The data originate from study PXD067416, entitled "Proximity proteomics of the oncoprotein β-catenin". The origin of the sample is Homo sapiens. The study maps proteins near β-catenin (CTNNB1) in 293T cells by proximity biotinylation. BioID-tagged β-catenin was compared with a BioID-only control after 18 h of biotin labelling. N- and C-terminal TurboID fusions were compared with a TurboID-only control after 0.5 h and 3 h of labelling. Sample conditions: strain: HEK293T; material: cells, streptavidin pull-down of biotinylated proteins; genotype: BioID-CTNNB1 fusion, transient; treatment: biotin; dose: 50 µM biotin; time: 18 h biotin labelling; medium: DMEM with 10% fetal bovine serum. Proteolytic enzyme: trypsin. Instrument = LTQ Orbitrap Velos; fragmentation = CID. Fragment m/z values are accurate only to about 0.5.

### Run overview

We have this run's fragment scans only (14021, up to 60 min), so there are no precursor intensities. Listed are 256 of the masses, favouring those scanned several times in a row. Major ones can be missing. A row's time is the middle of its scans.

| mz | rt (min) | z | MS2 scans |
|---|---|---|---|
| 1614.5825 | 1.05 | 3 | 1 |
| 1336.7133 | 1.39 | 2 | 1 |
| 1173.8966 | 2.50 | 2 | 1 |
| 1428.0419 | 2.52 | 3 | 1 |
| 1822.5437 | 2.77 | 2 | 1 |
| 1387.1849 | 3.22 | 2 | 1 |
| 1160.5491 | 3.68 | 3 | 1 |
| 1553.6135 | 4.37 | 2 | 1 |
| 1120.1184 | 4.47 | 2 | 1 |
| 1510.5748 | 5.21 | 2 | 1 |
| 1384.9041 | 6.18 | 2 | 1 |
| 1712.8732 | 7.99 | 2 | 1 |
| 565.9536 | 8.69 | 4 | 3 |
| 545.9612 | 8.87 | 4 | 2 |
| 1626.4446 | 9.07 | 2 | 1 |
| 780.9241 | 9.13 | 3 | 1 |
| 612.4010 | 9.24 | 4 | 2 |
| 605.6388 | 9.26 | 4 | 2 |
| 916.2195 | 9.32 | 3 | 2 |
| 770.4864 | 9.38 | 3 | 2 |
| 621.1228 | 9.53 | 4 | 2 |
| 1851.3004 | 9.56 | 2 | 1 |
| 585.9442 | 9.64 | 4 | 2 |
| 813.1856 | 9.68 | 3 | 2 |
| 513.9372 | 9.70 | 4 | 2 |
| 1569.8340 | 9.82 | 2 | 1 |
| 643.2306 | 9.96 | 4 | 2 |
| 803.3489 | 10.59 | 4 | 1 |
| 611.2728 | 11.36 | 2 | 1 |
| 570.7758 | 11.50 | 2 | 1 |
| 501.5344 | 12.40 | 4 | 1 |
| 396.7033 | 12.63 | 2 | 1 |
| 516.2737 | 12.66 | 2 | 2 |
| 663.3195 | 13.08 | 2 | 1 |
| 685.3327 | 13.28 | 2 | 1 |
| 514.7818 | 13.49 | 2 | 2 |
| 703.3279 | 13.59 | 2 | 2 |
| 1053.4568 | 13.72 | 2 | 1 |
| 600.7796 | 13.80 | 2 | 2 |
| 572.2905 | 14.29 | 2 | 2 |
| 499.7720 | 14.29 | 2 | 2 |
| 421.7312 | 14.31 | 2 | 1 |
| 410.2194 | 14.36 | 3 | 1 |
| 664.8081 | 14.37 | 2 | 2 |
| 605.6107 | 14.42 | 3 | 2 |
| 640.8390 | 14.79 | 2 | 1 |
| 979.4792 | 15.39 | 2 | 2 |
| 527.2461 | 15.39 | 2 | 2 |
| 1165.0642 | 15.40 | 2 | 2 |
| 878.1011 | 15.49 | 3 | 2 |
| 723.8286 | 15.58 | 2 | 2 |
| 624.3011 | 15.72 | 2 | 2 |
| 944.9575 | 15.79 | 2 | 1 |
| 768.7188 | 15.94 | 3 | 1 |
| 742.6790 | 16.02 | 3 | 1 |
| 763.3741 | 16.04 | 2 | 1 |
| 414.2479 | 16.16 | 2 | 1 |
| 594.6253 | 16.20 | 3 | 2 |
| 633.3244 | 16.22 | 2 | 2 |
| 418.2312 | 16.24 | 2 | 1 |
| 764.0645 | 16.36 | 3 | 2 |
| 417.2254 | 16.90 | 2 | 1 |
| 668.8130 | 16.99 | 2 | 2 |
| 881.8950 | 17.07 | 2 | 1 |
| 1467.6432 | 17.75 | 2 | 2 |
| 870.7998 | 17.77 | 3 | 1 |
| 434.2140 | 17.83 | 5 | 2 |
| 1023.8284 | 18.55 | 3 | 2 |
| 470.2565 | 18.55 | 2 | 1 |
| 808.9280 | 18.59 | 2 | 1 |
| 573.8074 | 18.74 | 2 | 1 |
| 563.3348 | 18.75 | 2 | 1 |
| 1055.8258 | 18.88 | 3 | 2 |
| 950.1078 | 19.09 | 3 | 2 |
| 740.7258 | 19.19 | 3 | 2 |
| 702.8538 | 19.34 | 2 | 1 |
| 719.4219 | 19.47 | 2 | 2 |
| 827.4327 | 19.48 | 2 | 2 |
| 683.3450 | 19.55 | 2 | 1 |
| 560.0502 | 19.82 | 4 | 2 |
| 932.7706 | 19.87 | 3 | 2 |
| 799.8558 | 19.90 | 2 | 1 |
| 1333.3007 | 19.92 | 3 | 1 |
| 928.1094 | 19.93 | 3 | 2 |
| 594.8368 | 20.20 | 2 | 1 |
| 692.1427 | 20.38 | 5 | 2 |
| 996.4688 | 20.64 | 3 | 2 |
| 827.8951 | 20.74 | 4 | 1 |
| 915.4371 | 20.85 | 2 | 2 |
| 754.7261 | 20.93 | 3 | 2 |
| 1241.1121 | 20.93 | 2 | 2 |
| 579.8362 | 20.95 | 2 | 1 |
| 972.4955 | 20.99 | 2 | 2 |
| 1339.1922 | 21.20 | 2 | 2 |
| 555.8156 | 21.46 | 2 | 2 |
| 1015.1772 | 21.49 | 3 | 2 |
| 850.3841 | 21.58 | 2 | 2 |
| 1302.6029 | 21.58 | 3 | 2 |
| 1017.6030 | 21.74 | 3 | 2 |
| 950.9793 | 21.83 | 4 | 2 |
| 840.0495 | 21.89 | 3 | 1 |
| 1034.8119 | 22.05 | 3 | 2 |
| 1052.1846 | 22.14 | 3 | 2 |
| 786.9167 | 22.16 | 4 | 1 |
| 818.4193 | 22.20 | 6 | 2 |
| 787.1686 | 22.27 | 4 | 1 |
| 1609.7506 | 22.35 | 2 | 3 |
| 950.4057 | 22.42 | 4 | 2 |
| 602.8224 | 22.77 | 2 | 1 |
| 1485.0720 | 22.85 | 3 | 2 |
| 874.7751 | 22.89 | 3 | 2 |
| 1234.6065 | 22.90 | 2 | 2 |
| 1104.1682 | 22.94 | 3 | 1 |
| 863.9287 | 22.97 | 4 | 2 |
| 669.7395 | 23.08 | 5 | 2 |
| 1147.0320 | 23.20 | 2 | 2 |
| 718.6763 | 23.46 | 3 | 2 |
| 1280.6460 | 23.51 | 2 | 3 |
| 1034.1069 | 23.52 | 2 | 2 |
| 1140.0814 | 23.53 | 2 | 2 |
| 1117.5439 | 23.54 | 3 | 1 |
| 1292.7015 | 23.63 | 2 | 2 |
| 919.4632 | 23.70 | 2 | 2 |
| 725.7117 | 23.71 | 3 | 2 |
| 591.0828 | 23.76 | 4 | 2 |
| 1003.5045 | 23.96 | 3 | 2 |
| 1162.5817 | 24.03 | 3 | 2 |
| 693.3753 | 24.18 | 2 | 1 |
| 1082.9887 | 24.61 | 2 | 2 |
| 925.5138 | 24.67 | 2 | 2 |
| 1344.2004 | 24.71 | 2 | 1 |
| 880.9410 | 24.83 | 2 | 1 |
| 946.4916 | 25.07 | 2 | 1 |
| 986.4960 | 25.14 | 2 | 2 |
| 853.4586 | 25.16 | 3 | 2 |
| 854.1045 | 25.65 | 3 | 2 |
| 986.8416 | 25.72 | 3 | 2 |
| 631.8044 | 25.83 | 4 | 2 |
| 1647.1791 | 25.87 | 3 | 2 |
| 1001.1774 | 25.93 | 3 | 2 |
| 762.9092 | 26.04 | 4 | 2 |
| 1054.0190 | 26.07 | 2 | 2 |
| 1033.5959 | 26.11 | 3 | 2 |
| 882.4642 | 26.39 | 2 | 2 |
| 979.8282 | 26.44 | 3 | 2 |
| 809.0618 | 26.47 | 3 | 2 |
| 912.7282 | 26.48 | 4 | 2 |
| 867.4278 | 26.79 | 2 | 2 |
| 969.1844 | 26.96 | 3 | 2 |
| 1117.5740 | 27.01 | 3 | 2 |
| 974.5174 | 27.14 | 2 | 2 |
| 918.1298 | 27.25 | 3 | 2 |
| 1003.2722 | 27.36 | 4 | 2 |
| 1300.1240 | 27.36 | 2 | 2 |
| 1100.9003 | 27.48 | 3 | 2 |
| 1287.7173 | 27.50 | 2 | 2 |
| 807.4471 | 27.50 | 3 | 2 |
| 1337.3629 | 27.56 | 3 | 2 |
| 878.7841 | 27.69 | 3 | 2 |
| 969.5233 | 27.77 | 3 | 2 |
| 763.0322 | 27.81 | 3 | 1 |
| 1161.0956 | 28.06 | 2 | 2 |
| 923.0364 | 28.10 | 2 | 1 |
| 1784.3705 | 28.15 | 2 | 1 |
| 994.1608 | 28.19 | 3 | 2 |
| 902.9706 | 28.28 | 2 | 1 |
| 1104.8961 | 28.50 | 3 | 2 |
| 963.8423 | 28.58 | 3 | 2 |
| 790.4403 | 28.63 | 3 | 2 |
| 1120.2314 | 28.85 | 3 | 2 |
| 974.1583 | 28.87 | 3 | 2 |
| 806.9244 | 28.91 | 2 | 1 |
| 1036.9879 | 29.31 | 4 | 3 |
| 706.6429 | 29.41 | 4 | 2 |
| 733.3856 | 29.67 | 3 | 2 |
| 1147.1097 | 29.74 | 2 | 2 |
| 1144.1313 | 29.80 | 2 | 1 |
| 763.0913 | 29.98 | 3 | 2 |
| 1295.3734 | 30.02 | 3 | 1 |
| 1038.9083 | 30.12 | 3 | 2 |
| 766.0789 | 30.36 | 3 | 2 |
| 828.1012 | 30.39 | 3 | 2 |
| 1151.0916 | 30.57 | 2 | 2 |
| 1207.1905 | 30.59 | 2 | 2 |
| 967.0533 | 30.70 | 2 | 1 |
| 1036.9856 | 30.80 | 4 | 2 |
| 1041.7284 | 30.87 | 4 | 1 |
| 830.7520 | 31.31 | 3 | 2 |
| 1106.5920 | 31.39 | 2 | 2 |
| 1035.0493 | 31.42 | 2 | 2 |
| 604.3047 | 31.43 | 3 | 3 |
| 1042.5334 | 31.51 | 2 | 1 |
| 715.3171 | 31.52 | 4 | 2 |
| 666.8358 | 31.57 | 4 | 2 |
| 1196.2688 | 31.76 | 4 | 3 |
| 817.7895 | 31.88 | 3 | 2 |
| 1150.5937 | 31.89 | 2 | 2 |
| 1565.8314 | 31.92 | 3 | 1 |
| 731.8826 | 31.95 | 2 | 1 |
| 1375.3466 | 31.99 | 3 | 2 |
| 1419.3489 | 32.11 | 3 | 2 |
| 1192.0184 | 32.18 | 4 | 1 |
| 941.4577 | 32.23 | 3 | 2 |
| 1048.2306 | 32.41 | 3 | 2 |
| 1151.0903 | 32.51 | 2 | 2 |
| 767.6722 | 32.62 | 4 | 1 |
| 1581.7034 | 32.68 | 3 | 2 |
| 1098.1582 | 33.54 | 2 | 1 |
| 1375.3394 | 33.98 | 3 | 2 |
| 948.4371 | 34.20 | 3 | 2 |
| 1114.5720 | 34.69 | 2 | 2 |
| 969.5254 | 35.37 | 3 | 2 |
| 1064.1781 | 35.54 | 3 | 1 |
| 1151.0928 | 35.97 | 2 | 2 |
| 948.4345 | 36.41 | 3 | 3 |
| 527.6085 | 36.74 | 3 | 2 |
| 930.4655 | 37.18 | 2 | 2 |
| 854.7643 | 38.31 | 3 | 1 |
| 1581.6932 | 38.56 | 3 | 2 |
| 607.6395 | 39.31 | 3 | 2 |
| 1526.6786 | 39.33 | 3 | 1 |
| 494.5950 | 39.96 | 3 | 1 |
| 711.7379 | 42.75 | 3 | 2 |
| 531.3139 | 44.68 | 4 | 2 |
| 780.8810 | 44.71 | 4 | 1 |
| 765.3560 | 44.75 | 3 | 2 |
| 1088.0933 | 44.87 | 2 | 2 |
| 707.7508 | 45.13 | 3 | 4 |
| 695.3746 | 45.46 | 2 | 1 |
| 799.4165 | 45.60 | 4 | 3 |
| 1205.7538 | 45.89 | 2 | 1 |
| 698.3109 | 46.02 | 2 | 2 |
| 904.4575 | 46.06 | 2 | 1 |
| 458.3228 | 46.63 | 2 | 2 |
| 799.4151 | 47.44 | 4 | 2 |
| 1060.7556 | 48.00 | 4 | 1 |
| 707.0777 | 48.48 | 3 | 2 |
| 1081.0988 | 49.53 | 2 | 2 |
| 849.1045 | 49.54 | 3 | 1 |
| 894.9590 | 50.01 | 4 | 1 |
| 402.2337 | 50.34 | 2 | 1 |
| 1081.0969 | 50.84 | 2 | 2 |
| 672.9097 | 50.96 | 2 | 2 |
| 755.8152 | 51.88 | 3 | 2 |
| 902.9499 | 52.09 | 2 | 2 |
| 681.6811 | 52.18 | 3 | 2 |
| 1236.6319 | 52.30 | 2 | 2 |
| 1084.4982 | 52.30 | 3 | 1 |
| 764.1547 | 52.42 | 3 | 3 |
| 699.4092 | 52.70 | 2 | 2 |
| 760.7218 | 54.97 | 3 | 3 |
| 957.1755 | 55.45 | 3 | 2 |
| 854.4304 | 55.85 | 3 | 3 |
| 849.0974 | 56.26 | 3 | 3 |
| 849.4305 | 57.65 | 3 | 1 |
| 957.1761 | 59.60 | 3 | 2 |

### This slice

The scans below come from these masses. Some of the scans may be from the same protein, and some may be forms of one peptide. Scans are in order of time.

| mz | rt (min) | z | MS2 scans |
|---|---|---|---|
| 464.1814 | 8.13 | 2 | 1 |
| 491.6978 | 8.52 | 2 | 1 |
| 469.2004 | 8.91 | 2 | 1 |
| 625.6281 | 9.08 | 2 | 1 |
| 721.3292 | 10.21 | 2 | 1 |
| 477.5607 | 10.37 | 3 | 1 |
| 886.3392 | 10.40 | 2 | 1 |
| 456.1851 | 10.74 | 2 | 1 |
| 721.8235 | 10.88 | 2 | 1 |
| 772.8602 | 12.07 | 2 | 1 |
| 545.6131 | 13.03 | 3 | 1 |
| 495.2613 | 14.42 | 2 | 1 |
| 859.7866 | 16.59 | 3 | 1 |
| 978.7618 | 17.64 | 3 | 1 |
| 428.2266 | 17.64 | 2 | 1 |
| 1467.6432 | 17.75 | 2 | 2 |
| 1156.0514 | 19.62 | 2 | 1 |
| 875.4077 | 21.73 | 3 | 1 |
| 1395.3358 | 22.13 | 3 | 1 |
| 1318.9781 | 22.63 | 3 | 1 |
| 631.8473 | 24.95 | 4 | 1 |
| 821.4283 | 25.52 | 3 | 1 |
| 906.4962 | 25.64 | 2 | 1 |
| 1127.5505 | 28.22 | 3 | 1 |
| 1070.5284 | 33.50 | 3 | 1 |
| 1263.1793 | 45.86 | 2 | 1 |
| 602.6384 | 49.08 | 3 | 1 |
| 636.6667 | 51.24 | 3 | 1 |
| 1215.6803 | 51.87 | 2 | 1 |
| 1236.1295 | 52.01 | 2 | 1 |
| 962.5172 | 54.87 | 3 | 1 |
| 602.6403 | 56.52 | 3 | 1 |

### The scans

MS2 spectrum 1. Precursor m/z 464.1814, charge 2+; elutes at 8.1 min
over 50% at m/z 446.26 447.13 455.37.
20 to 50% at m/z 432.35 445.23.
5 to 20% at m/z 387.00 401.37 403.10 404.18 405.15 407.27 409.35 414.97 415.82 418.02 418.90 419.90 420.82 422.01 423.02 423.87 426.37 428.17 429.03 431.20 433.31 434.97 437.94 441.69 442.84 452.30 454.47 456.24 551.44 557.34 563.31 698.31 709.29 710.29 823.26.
Rank 1: NDM[Oxidation]EQM[Oxidation]K, fairly high
Source protein: RNA-binding protein 10 (RBM10, P98175)
Assigned peaks:
  404.18 y3-H2O
  407.27 y6 2+
  455.37 precursor-H2O 2+
  551.44 y4
  698.31 y5

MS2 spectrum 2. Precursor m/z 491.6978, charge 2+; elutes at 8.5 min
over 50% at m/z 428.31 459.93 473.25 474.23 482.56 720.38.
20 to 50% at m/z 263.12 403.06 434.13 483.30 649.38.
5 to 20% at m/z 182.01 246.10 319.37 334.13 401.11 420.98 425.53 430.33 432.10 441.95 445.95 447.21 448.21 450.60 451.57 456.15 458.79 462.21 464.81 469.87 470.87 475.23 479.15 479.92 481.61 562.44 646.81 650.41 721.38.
Rank 1: DM[Oxidation]ASNEGSR, high
Source protein: RNA-binding protein 10 (RBM10, P98175)
Assigned peaks:
  263.12 b2
  334.13 b3
  448.21 y4
  482.56 precursor-H2O 2+
  562.44 y5
  649.38 y6
  650.41 y6 iso1
  720.38 y7

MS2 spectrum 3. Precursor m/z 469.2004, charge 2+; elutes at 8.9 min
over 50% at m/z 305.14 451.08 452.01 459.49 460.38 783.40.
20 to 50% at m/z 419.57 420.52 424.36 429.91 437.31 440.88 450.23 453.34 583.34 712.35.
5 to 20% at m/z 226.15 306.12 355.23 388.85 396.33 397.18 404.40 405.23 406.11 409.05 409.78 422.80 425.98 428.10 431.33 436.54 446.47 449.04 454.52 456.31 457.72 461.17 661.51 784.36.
Rank 1: GPAEDM[Oxidation]SSK, high
Source protein: Cytoskeleton-associated protein 5 (CKAP5, Q14008)
Assigned peaks:
  226.15 b3
  355.23 b4
  440.88 y8 2+
  460.38 precursor-H2O 2+
  583.34 y5
  712.35 y6
  783.40 y7
  784.36 y7 iso1

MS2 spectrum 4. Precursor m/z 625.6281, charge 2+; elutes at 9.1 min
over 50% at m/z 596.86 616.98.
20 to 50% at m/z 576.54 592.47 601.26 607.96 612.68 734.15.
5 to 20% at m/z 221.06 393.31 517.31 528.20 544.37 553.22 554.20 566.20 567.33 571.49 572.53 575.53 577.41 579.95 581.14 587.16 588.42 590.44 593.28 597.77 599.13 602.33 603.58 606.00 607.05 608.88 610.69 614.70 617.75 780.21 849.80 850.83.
Rank 1: no confident match

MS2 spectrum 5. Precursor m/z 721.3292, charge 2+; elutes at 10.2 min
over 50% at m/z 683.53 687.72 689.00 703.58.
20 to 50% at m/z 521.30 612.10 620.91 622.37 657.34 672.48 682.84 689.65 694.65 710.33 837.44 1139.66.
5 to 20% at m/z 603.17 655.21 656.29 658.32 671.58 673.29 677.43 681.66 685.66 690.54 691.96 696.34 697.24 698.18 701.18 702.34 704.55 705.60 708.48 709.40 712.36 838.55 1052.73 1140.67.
Rank 1: NSTSSQSQTSTASR, high
Source protein: Pre-mRNA 3'-end-processing factor FIP1 (FIP1L1, Q6UN15)
Assigned peaks:
  521.30 y5
  620.91 y12 2+
  622.37 y6
  712.36 precursor-H2O 2+
  837.44 y8
  838.55 y8 iso1
  1139.66 y11
  1140.67 y11 iso1

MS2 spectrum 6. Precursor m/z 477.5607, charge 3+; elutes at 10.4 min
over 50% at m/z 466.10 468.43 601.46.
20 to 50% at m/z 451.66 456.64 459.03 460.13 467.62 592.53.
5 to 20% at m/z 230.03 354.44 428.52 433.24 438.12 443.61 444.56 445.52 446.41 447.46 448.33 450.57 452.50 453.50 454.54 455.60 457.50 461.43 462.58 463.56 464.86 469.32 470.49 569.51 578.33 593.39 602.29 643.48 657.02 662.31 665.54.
Rank 1: TQAHTQQNM[Oxidation]VEK, fairly high
Source protein: NEDD4-binding protein 1 (N4BP1, O75113)
Assigned peaks:
  230.03 b2
  438.12 b4
  455.60 b8 2+
  569.51 b10-H2O 2+
  578.33 b10 2+
  601.46 y10 2+
  665.54 y11 2+

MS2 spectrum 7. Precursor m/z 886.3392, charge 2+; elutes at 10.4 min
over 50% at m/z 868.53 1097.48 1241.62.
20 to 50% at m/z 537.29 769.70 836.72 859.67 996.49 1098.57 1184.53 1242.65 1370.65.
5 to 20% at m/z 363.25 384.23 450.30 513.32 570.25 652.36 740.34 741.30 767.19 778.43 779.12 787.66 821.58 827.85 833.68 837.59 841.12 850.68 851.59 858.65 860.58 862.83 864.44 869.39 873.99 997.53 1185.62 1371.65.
Rank 1: ESGQEGSTDNDDSSSEK, high
Source protein: Zinc finger protein 217 (ZNF217, O75362)
Assigned peaks:
  363.25 y3
  384.23 b4-H2O
  450.30 y4
  513.32 b5-H2O
  537.29 y5
  570.25 b6-H2O
  652.36 y6
  778.43 y15 2+
  864.44 y8-NH3
  996.49 y9
  997.53 y9 iso1
  1097.48 y10
  1098.57 y10 iso1
  1184.53 y11
  1185.62 y11 iso1
  1241.62 y12
  1242.65 y12 iso1
  1370.65 y13
  1371.65 y13 iso1

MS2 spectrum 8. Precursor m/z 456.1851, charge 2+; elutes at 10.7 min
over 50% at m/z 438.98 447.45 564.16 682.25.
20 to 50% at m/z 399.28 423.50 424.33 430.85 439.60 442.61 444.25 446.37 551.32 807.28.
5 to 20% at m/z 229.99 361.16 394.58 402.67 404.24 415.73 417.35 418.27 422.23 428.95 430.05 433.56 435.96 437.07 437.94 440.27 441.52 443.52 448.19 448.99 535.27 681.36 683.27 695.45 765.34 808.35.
Relative to scan 1, this peptide measures about 15.99 Da lighter. Recurring here: scan 1's y4. Shifted by that mass, divided by the ion's charge: scan 1's y5 to 682.25, y6 2+ to 399.28.
Rank 1: NDMEQM[Oxidation]K, high
Source protein: RNA-binding protein 10 (RBM10, P98175)
Assigned peaks:
  229.99 b2
  361.16 b3
  399.28 y6 2+
  404.24 y3-H2O
  422.23 y3
  447.45 precursor-H2O 2+
  551.32 y4
  682.25 y5
  683.27 y5 iso1
  765.34 b6

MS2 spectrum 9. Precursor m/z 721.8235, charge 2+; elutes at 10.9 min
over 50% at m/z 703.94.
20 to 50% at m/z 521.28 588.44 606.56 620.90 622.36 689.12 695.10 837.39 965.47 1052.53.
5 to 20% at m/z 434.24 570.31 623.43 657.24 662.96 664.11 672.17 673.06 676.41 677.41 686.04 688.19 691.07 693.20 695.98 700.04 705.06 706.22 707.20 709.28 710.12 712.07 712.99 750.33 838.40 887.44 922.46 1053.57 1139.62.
Compared with scan 5, this peptide measures about 0.99 Da heavier. Shared peaks include that scan's y5, y6, y8, y11 and y12 2+.
Rank 1: N[Deamidated]STSSQSQTSTASR, high
Source protein: Pre-mRNA 3'-end-processing factor FIP1 (FIP1L1, Q6UN15)
Assigned peaks:
  434.24 y4
  521.28 y5
  570.31 y11 2+
  620.90 y12 2+
  622.36 y6
  623.43 y6 iso1
  693.20 b7
  712.99 precursor-H2O 2+
  750.33 y7
  837.39 y8
  838.40 y8 iso1
  922.46 b9
  965.47 y9
  1052.53 y10
  1053.57 y10 iso1
  1139.62 y11

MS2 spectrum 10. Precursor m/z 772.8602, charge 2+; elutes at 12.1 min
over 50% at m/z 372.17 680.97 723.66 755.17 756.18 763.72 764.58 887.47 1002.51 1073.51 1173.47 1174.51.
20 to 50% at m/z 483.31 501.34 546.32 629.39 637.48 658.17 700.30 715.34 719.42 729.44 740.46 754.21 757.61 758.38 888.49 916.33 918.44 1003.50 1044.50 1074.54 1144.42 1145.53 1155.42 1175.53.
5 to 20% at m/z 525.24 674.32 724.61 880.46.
Rank 1: SPSEAADEEKEPQK, high
Source protein: Isoform 2 of Ran-binding protein 3 (RANBP3, Q9H6Z4-2)
Assigned peaks:
  372.17 y3
  483.31 y4-H2O
  501.34 y4
  525.24 b6-H2O
  629.39 y5
  637.48 y11 2+
  658.17 b7
  680.97 y12 2+
  729.44 y13 2+
  740.46 y6-H2O
  758.38 y6
  763.72 precursor-H2O 2+
  887.47 y7
  888.49 y7 iso1
  916.33 b9
  1002.51 y8
  1003.50 y8 iso1
  1044.50 b10
  1073.51 y9
  1074.54 y9 iso1
  1144.42 y10
  1145.53 y10 iso1
  1155.42 b11-H2O
  1173.47 b11
  1174.51 b11 iso1

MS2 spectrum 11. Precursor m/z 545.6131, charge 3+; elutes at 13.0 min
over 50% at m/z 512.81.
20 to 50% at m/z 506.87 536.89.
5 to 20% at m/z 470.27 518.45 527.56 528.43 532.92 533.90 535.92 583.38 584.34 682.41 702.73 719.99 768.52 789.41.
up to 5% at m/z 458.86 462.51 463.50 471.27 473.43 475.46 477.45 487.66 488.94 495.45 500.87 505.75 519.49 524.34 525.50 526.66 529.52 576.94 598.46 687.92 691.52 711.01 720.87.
Rank 1: VPGTQAASTSHQPPTR, high
Source protein: NEDD4-binding protein 1 (N4BP1, O75113)
Assigned peaks:
  470.27 y4
  471.27 y4 iso1
  512.81 y15 3+
  583.38 b12 2+
  598.46 y5
  719.99 y14 2+
  768.52 y15 2+

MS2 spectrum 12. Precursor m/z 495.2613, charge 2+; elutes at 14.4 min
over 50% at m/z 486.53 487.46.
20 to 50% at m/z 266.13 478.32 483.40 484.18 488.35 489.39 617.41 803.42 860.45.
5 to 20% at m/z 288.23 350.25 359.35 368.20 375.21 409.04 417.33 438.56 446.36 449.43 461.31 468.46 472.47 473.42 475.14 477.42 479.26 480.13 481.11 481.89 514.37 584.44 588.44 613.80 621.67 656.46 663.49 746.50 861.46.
Rank 1: no peptide assigned

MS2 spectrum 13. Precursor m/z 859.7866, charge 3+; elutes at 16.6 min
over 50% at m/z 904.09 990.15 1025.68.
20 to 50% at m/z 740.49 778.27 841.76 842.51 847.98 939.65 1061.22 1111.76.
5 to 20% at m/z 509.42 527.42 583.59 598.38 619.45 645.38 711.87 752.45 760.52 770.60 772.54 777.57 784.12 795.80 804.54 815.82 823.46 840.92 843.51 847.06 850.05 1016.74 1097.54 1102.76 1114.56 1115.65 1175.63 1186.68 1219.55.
Rank 1: LLQTAATAAQQGGQANHPTAAVVTEK selected as M+1, fairly high
Source protein: Signal transducer and activator of transcription 3 (STAT3, P40763)
Assigned peaks:
  509.42 b5-H2O
  527.42 b5
  598.38 b6
  619.45 y12 2+
  711.87 y14 2+
  740.49 y15 2+
  752.45 b8-H2O
  770.60 b8
  784.12 y24 3+
  804.54 y16 2+
  823.46 b9-H2O
  904.09 y18 2+
  939.65 y19 2+
  990.15 y20 2+
  1016.74 y21-H2O 2+
  1025.68 y21 2+
  1061.22 y22 2+
  1097.54 b11
  1102.76 y23-H2O 2+
  1111.76 y23 2+
  1175.63 y24 2+
  1219.55 y12-H2O

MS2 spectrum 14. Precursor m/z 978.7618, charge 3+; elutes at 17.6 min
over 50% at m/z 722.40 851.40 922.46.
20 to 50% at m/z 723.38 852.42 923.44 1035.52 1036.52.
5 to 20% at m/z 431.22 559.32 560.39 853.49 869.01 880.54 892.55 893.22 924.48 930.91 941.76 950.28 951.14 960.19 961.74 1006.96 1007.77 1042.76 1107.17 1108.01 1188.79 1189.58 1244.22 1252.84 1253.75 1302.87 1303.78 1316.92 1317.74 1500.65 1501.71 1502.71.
Rank 1: ESTTSEQ[Deamidated]SARMTAMDNASKNASEMIDK, very low; ESTTSEQSAR[Deamidated]MTAMDNASKNASEMIDK, very low; ESTTSEQSARMTAMDN[Deamidated]ASKNASEMIDK, very low; ESTTSEQSARMTAMDNASKNASEMIDK selected as M+1, very low
Source protein: ATP synthase F(1) complex subunit gamma, mitochondrial (ATP5F1C, P36542), if the peptide is right
Assigned peaks (best match):
  722.40 y6
  723.38 y6 iso1
  851.40 b8
  852.42 b8 iso1
  922.46 b9
  923.44 b9 iso1
  950.28 b18 2+
  1006.96 y18 2+
  1035.52 y9
  1036.52 y9 iso1
  1042.76 y19 2+
  1107.17 b21 2+

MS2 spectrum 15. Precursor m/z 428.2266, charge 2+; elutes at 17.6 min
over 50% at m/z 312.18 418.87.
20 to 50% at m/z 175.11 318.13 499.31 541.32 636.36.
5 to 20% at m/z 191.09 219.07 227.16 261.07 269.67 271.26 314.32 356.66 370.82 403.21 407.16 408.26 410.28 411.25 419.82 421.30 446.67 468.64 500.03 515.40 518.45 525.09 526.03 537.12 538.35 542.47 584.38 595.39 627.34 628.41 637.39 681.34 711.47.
Rank 1: FAVEFNK selected as M+1, very low; M[Oxidation]AVMIFK, very low
Assigned peaks (best match):
  191.09 a2
  219.07 b2
  261.07 y2
  318.13 b3
  418.87 precursor-H2O 2+
  537.12 y4
  636.36 y5
  637.39 y5 iso1

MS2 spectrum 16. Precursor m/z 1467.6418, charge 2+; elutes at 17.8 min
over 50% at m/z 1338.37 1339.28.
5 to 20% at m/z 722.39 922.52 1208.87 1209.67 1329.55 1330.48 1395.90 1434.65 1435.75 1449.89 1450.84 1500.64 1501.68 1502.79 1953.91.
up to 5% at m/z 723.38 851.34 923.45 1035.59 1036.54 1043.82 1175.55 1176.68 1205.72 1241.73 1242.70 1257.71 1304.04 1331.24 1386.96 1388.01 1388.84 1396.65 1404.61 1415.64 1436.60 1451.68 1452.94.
Rank 1: ESTTSEQSARMTAMDNASKNASEMIDK selected as M+1, very low; ESTTSEQ[Deamidated]SARMTAMDNASKNASEMIDK, very low; ESTTSEQSAR[Deamidated]MTAMDNASKNASEMIDK, very low
Source protein: ATP synthase F(1) complex subunit gamma, mitochondrial (ATP5F1C, P36542), if the peptide is right
Assigned peaks (best match):
  722.39 y6
  723.38 y6 iso1
  1035.59 y9
  1036.54 y9 iso1
  1175.55 y11-H2O
  1208.87 b11
  1404.61 y13-H2O

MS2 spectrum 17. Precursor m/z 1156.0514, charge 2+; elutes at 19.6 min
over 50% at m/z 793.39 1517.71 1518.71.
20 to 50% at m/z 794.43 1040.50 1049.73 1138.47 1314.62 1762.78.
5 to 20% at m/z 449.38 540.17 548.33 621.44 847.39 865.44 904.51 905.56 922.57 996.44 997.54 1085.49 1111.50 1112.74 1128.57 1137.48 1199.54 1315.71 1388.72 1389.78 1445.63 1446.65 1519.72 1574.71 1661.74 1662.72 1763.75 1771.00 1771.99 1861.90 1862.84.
Rank 1: VIHVVTSEMDNYEPGVYTEK selected as M+1, fairly high
Source protein: Catenin alpha-1 (CTNNA1, P35221)
Assigned peaks:
  449.38 b4
  540.17 y4
  548.33 b5
  793.39 y7
  794.43 y7 iso1
  847.39 b8-H2O
  865.44 b8
  904.51 y8-H2O
  922.57 y8
  996.44 b9
  997.54 b9 iso1
  1040.50 y18-H2O 2+
  1049.73 y18 2+
  1085.49 y9
  1111.50 b10
  1199.54 y10
  1314.62 y11
  1315.71 y11 iso1
  1388.72 b12
  1389.78 b12 iso1
  1445.63 y12
  1446.65 y12 iso1
  1517.71 b13
  1518.71 b13 iso1
  1574.71 y13
  1661.74 y14
  1662.72 y14 iso1
  1762.78 y15
  1763.75 y15 iso1
  1771.00 b16
  1771.99 b16 iso1
  1861.90 y16
  1862.84 y16 iso1

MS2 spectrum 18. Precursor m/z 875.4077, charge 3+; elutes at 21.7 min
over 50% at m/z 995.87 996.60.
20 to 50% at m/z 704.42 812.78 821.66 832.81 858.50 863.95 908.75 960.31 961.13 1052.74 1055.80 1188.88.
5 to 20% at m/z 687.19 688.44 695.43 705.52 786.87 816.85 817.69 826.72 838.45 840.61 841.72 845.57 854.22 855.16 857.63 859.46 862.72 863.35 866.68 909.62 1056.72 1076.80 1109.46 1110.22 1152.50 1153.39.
Rank 1: FTGTNIAPDEHVQPQ[Deamidated]LMFDYDGK, very low; FTGTNIAPDEHVQ[Deamidated]PQLMFDYDGK, very low
Source protein: Pre-mRNA-splicing factor SLU7 (SLU7, O95391), if the peptide is right
Assigned peaks (best match):
  960.31 y16 2+
  995.87 y17 2+
  1052.74 y18 2+
  1109.46 y19 2+
  1188.88 y21 2+

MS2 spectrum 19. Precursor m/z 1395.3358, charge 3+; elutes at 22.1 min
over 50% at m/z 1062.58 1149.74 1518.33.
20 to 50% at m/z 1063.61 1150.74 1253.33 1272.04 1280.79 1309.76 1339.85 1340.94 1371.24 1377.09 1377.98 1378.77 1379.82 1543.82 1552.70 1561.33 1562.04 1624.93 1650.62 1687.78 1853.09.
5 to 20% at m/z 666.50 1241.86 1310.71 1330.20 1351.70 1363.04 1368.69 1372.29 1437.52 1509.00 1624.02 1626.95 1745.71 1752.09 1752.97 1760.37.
Rank 1: TAQALAQLAAQHSQSGSTTTSSWDMGSTTQSPSLVQYDLK selected as M+1, very low; TAQALAQ[Deamidated]LAAQHSQSGSTTTSSWDMGSTTQSPSLVQYDLK, very low; TAQALAQLAAQHSQ[Deamidated]SGSTTTSSWDMGSTTQSPSLVQYDLK, very low; TAQ[Deamidated]ALAQLAAQHSQSGSTTTSSWDMGSTTQSPSLVQYDLK, very low
Source protein: Ubiquitin-associated protein 2-like (UBAP2L, Q14157), if the peptide is right
Assigned peaks (best match):
  666.50 y5
  1062.58 y9
  1063.61 y9 iso1
  1149.74 y10
  1150.74 y10 iso1
  1280.79 b25 2+
  1330.20 y25-H2O 2+
  1378.77 y12
  1379.82 y12 iso1
  1509.00 b30-H2O 2+
  1561.33 b31 2+
  1624.02 y15
  1752.09 b18
  1752.97 b18 iso1
  1853.09 b19

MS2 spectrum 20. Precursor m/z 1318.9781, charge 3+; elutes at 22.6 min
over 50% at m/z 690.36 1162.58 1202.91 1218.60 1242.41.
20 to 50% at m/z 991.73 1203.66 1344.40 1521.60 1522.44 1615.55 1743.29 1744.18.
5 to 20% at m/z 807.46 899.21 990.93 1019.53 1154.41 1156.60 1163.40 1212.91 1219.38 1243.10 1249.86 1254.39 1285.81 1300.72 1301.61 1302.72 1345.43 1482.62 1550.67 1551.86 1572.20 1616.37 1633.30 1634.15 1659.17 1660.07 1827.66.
Rank 1: TEAPAPASSTPQ[Deamidated]EPWPGPTAPSPTSRPPWAVDPAFAER, low
Source protein: PDZ and LIM domain protein 7 (PDLIM7, Q9NR12), if the peptide is right
Assigned peaks:
  690.36 y6
  899.21 y16 2+
  990.93 y18 2+
  1154.41 y22 2+
  1162.58 y33 3+
  1202.91 y23 2+
  1218.60 y35 3+
  1242.41 y36 3+
  1300.72 b26 2+
  1344.40 y25 2+
  1521.60 y28 2+
  1551.86 b15
  1572.20 y29 2+
  1615.55 y30 2+
  1633.30 b32 2+
  1659.17 y31 2+
  1743.29 y33 2+
  1827.66 y35 2+

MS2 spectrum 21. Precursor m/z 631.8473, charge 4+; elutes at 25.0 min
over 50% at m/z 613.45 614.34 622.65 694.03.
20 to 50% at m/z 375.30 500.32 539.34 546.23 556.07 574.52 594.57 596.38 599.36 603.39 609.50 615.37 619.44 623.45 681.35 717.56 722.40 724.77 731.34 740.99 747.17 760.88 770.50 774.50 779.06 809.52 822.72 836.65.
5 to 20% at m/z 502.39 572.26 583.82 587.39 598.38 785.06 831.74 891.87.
Rank 1: QGALLLEQDGIIKPWMGGEISLR, fairly high
Source protein: Bifunctional ligase/repressor BirA (birA, P06709, Escherichia coli), a common contaminant
Assigned peaks:
  375.30 y3
  596.38 b6
  694.03 y12 2+
  731.34 y7
  779.06 y14 2+
  836.65 y15 2+

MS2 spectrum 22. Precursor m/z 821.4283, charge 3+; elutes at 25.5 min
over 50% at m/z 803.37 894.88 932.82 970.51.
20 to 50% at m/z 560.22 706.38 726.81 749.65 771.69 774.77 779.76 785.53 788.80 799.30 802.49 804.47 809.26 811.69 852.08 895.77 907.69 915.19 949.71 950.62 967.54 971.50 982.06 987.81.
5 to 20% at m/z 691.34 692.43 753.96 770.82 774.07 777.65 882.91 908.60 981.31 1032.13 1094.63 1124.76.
Rank 1: unidentified

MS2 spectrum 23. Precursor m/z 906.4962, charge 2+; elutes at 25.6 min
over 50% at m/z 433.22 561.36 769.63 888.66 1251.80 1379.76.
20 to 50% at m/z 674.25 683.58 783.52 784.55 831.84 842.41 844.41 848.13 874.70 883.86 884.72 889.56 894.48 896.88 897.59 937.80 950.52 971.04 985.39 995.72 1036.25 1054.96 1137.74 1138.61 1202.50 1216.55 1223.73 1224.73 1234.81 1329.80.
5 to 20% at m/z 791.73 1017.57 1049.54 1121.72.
Rank 1: QGALLLEQDGIIKPWM, high
Source protein: Bifunctional ligase/repressor BirA (birA, P06709, Escherichia coli), a common contaminant
Assigned peaks:
  433.22 y3
  561.36 y4
  674.25 y5
  842.41 y15 2+
  844.41 y7
  897.59 precursor-H2O 2+
  950.52 b9-H2O
  1121.72 b11-NH3
  1138.61 b11
  1216.55 y10
  1234.81 b12-NH3
  1251.80 b12
  1329.80 y11
  1379.76 b13

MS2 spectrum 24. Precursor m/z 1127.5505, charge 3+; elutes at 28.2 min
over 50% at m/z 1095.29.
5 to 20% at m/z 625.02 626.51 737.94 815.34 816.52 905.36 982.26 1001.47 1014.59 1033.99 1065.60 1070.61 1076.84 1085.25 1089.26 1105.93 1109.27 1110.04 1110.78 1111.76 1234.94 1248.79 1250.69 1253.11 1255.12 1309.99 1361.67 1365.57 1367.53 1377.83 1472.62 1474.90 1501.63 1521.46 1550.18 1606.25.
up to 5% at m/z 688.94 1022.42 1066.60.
Rank 1: GPQGPGGGGINVQEILTSIMGS[Phospho]PNSHPSEELLK, medium; GPQGPGGGGINVQEILTS[Phospho]IMGSPNSHPSEELLK, very low
Source protein: Serine/threonine-protein phosphatase 1 regulatory subunit 10 (PPP1R10, Q96QC0), if the peptide is right
Assigned peaks (best match):
  688.94 y13-H3PO4 2+
  815.34 y7
  816.52 y7 iso1
  905.36 y17-H3PO4 2+
  1001.47 y18-H2O 2+
  1065.60 b23-H3PO4 2+
  1095.29 precursor-H3PO4 3+
  1234.94 b26-H3PO4 2+
  1248.79 b14
  1250.69 y11
  1309.99 y24-H3PO4 2+
  1361.67 b15
  1472.62 y29-H3PO4 2+ or y28 2+
  1521.46 y29 2+

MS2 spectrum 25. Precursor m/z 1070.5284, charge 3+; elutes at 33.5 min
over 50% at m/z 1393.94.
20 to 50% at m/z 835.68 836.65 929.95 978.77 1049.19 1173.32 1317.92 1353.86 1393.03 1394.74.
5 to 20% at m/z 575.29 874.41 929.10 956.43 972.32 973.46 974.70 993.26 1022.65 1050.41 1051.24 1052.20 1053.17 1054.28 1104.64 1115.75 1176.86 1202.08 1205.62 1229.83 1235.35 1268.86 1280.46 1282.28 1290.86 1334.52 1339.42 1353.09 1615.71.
Rank 1: GILEESPSEAEDFISGITQTMVEAVAEVEK selected as M+1, low
Source protein: Zinc finger protein 638 (ZNF638, Q14966), if the peptide is right
Assigned peaks:
  575.29 y5
  874.41 y8
  956.43 y9-NH3
  973.46 y9
  1053.17 b20 2+
  1104.64 y10
  1205.62 y11
  1290.86 y24 2+
  1317.92 b25 2+
  1334.52 y25 2+
  1353.09 b26 2+

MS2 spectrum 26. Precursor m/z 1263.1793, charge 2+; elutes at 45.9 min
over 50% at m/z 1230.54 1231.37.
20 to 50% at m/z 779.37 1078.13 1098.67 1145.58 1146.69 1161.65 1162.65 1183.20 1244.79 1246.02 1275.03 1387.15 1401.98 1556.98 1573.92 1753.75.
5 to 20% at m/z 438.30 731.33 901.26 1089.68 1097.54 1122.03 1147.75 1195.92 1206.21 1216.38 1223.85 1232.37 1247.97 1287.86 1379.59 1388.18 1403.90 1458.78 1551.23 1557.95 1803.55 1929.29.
Rank 1: QGALLLEQDGIIKPWMGGEISLR selected as M+1, very low; Q[Deamidated]GALLLEQDGIIKPWMGGEISLR, very low; QGALLLEQ[Deamidated]DGIIKPWMGGEISLR, very low
Source protein: Bifunctional ligase/repressor BirA (birA, P06709, Escherichia coli), a common contaminant, if the peptide is right
Assigned peaks (best match):
  731.33 y7
  779.37 y14 2+
  1078.13 y19 2+
  1145.58 y10
  1146.69 y10 iso1
  1379.59 b13
  1458.78 b14-H2O
  1556.98 y14
  1557.95 y14 iso1
  1929.29 y17

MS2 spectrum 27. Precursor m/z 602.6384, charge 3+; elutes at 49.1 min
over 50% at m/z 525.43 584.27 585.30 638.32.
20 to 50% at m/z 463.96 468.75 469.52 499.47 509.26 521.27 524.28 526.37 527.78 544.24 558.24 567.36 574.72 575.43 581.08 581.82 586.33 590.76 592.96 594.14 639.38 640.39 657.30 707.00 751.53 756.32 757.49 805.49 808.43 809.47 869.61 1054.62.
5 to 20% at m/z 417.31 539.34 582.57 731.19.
Rank 1: TGDAAQIVIGAGINMAM[Oxidation]R selected as M+1, fairly high
Source protein: Bifunctional ligase/repressor BirA (birA, P06709, Escherichia coli), a common contaminant
Assigned peaks:
  463.96 b10 2+
  468.75 y9 2+
  499.47 b11 2+
  524.28 y4
  525.43 y10 2+
  527.78 b12 2+
  544.24 b6
  574.72 y11 2+
  584.27 b13 2+
  638.32 y5
  657.30 b7
  707.00 b15 2+
  731.19 y14 2+
  751.53 y6
  756.32 b8
  757.49 b8 iso1
  808.43 y7
  809.47 y7 iso1
  869.61 b9
  1054.62 b12

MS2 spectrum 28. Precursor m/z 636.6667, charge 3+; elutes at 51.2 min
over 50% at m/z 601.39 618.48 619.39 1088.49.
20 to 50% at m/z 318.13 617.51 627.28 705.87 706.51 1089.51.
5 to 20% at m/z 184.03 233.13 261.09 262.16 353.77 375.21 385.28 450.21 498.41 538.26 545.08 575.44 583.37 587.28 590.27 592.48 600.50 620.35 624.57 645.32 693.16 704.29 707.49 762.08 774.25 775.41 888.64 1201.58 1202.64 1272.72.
Rank 1: AALELFEQEGLAPYLSR selected as M+1, medium; AALELFEQ[Deamidated]EGLAPYLSR, very low
Source protein: Bifunctional ligase/repressor BirA (birA, P06709, Escherichia coli), a common contaminant
Assigned peaks (best match):
  262.16 y2
  318.13 y5 2+
  353.77 y6 2+
  375.21 y3
  385.28 b4
  498.41 b5
  538.26 y4
  545.08 b10 2+
  592.48 b11-H2O 2+
  601.39 b11 2+
  627.28 b6-H2O
  645.32 b6
  706.51 y6
  707.49 y6 iso1
  762.08 y13 2+
  774.25 b7
  1088.49 b10
  1089.51 b10 iso1
  1201.58 b11
  1202.64 b11 iso1
  1272.72 b12

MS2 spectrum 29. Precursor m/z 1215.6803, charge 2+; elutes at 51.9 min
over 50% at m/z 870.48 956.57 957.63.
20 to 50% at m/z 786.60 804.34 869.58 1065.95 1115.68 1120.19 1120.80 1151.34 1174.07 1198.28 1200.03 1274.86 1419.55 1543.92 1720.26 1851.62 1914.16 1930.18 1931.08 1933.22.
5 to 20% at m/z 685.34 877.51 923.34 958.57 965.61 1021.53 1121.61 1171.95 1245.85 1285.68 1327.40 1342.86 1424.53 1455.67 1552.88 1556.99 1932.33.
Rank 1: NNVLHLWPFTIHDLRGLGAKK selected as M+1, medium
Source protein: [F-actin]-monooxygenase MICAL3 (MICAL3, Q7RTP6) (or a close relative), if the peptide is right
Assigned peaks:
  870.48 y15 2+
  877.51 b7
  956.57 b8-H2O
  957.63 y9
  958.57 y9 iso1
  1455.67 y13 or b12-NH3
  1552.88 y14
  1914.16 b16

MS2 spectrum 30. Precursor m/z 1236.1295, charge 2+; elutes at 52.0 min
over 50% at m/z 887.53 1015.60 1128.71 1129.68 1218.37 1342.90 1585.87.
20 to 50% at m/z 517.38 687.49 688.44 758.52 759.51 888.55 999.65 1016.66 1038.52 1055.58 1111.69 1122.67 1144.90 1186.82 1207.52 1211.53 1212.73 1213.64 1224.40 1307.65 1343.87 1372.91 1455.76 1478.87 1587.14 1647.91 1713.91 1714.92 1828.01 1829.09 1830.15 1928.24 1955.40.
Rank 1: PASEMQLQVQSQQEELEQLKK, fairly high; VEESVVNQGWITLQEAGINLDR selected as M+1, very low
Assigned peaks (best match):
  758.52 y6
  887.53 y7
  888.55 y7 iso1
  999.65 y8-NH3
  1455.76 b13
  1713.91 b15
  1714.92 y14
  1828.01 y15
  1829.09 y15 iso1

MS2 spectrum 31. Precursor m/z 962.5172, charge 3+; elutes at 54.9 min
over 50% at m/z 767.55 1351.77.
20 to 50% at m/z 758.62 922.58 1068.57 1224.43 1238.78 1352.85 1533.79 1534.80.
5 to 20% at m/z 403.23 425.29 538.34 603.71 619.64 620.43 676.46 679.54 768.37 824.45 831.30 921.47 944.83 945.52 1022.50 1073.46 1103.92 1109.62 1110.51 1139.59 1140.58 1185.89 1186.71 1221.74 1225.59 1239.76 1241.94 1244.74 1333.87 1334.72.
Rank 1: QILGQLDGGSVAVLPVIDSTNQYLLDR selected as M+1, low; QILGQLDGGSVAVLPVIDSTN[Deamidated]QYLLDR, very low; QILGQLDGGSVAVLPVIDSTNQ[Deamidated]YLLDR, very low
Source protein: Bifunctional ligase/repressor BirA (birA, P06709, Escherichia coli), a common contaminant, if the peptide is right
Assigned peaks (best match):
  403.23 y3
  676.46 b14 2+
  758.62 y13-H2O 2+
  767.55 y13 2+
  831.30 b17 2+
  921.47 y7
  1022.50 y8
  1068.57 b11
  1103.92 b22 2+
  1109.62 y9
  1139.59 b12
  1140.58 b12 iso1
  1238.78 b13
  1239.76 b13 iso1
  1241.94 b24 2+
  1351.77 b14
  1352.85 b14 iso1
  1533.79 y13
  1534.80 y13 iso1

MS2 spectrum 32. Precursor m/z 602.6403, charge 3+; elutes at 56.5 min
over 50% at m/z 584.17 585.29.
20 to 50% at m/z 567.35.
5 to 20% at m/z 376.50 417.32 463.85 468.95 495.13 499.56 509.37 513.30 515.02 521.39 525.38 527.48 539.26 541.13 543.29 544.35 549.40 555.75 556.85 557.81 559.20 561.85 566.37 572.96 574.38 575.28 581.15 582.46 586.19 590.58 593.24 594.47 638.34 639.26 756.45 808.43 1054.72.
Rank 1: TGDAAQIVIGAGINMAM[Oxidation]R selected as M+1, low
Source protein: Bifunctional ligase/repressor BirA (birA, P06709, Escherichia coli), a common contaminant, if the peptide is right
Assigned peaks:
  463.85 b10 2+
  468.95 y9 2+
  499.56 b11 2+
  525.38 y10 2+
  584.17 b13 2+
  638.34 y5
  756.45 b8
  808.43 y7
  1054.72 b12

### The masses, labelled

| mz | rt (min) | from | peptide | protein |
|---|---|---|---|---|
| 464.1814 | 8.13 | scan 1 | NDM[Oxidation]EQM[Oxidation]K | RBM10 |
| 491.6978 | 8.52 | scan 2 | DM[Oxidation]ASNEGSR | RBM10 |
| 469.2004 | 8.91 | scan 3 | GPAEDM[Oxidation]SSK | CKAP5 |
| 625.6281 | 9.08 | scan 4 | not assigned | - |
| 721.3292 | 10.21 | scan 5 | NSTSSQSQTSTASR | FIP1L1 |
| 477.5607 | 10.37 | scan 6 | TQAHTQQNM[Oxidation]VEK | N4BP1 |
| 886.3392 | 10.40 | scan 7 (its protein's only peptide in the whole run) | ESGQEGSTDNDDSSSEK | ZNF217 (rests on one peptide) |
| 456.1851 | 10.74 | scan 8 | NDMEQM[Oxidation]K | RBM10 |
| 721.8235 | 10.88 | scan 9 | N[Deamidated]STSSQSQTSTASR | FIP1L1 |
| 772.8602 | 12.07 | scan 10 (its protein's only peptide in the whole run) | SPSEAADEEKEPQK | RANBP3 (rests on one peptide) |
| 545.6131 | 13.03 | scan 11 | VPGTQAASTSHQPPTR | N4BP1 |
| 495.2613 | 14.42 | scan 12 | not assigned | - |
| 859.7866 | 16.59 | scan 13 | LLQTAATAAQQGGQANHPTAAVVTEK selected as M+1 | STAT3 |
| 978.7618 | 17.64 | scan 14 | ESTTSEQ[Deamidated]SARMTAMDNASKNASEMIDK (only a guess) | ATP5F1C, if the peptide is right |
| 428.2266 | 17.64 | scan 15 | FAVEFNK selected as M+1 (only a guess) | - |
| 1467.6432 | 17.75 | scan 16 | ESTTSEQSARMTAMDNASKNASEMIDK selected as M+1 (only a guess) | ATP5F1C, if the peptide is right |
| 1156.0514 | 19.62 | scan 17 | VIHVVTSEMDNYEPGVYTEK selected as M+1 | CTNNA1 |
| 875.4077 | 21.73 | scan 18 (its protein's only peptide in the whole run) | FTGTNIAPDEHVQPQ[Deamidated]LMFDYDGK (only a guess) | SLU7, if the peptide is right (rests on one peptide) |
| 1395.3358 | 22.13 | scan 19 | TAQALAQLAAQHSQSGSTTTSSWDMGSTTQSPSLVQYDLK selected as M+1 (only a guess) | UBAP2L, if the peptide is right |
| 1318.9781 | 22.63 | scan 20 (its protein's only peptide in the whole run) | TEAPAPASSTPQ[Deamidated]EPWPGPTAPSPTSRPPWAVDPAFAER (only a guess) | PDLIM7, if the peptide is right (rests on one peptide) |
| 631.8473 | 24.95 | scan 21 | QGALLLEQDGIIKPWMGGEISLR | birA of Escherichia coli, a contaminant |
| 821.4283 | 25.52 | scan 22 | not assigned | - |
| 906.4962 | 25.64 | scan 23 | QGALLLEQDGIIKPWM | birA of Escherichia coli, a contaminant |
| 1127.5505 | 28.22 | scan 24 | GPQGPGGGGINVQEILTSIMGS[Phospho]PNSHPSEELLK (uncertain) | PPP1R10, if the peptide is right |
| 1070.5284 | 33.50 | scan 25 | GILEESPSEAEDFISGITQTMVEAVAEVEK selected as M+1 (uncertain) | ZNF638, if the peptide is right |
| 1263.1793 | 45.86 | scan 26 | QGALLLEQDGIIKPWMGGEISLR selected as M+1 (only a guess) | birA of Escherichia coli, a contaminant, if the peptide is right |
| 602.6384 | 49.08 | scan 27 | TGDAAQIVIGAGINMAM[Oxidation]R selected as M+1 | birA of Escherichia coli, a contaminant |
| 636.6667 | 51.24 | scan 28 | AALELFEQEGLAPYLSR selected as M+1 (uncertain) | birA of Escherichia coli, a contaminant |
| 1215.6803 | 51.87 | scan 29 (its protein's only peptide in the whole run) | NNVLHLWPFTIHDLRGLGAKK selected as M+1 (uncertain) | MICAL3 (or a close relative), if the peptide is right (rests on one peptide) |
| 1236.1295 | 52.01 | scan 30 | PASEMQLQVQSQQEELEQLKK | - |
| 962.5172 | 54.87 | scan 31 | QILGQLDGGSVAVLPVIDSTNQYLLDR selected as M+1 (only a guess) | birA of Escherichia coli, a contaminant, if the peptide is right |
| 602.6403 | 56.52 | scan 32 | TGDAAQIVIGAGINMAM[Oxidation]R selected as M+1 (only a guess) | birA of Escherichia coli, a contaminant, if the peptide is right |

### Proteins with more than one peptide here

- Scans 1, 2 and 8: 2 peptides of RNA-binding protein 10 (RBM10, P98175). These scans cover residues 388-396 and 807-813 of its 930 residues.
- Scans 6 and 11: 2 peptides of NEDD4-binding protein 1 (N4BP1, O75113). These scans cover residues 430-441 and 799-814 of its 896 residues.
- Scans 21, 23, 27 and 28: 4 peptides of Bifunctional ligase/repressor BirA (birA, P06709, Escherichia coli), a common contaminant. These scans cover residues 195-212, 248-264 and 295-317 of its 321 residues. Scans 26, 31 and 32 may belong here too.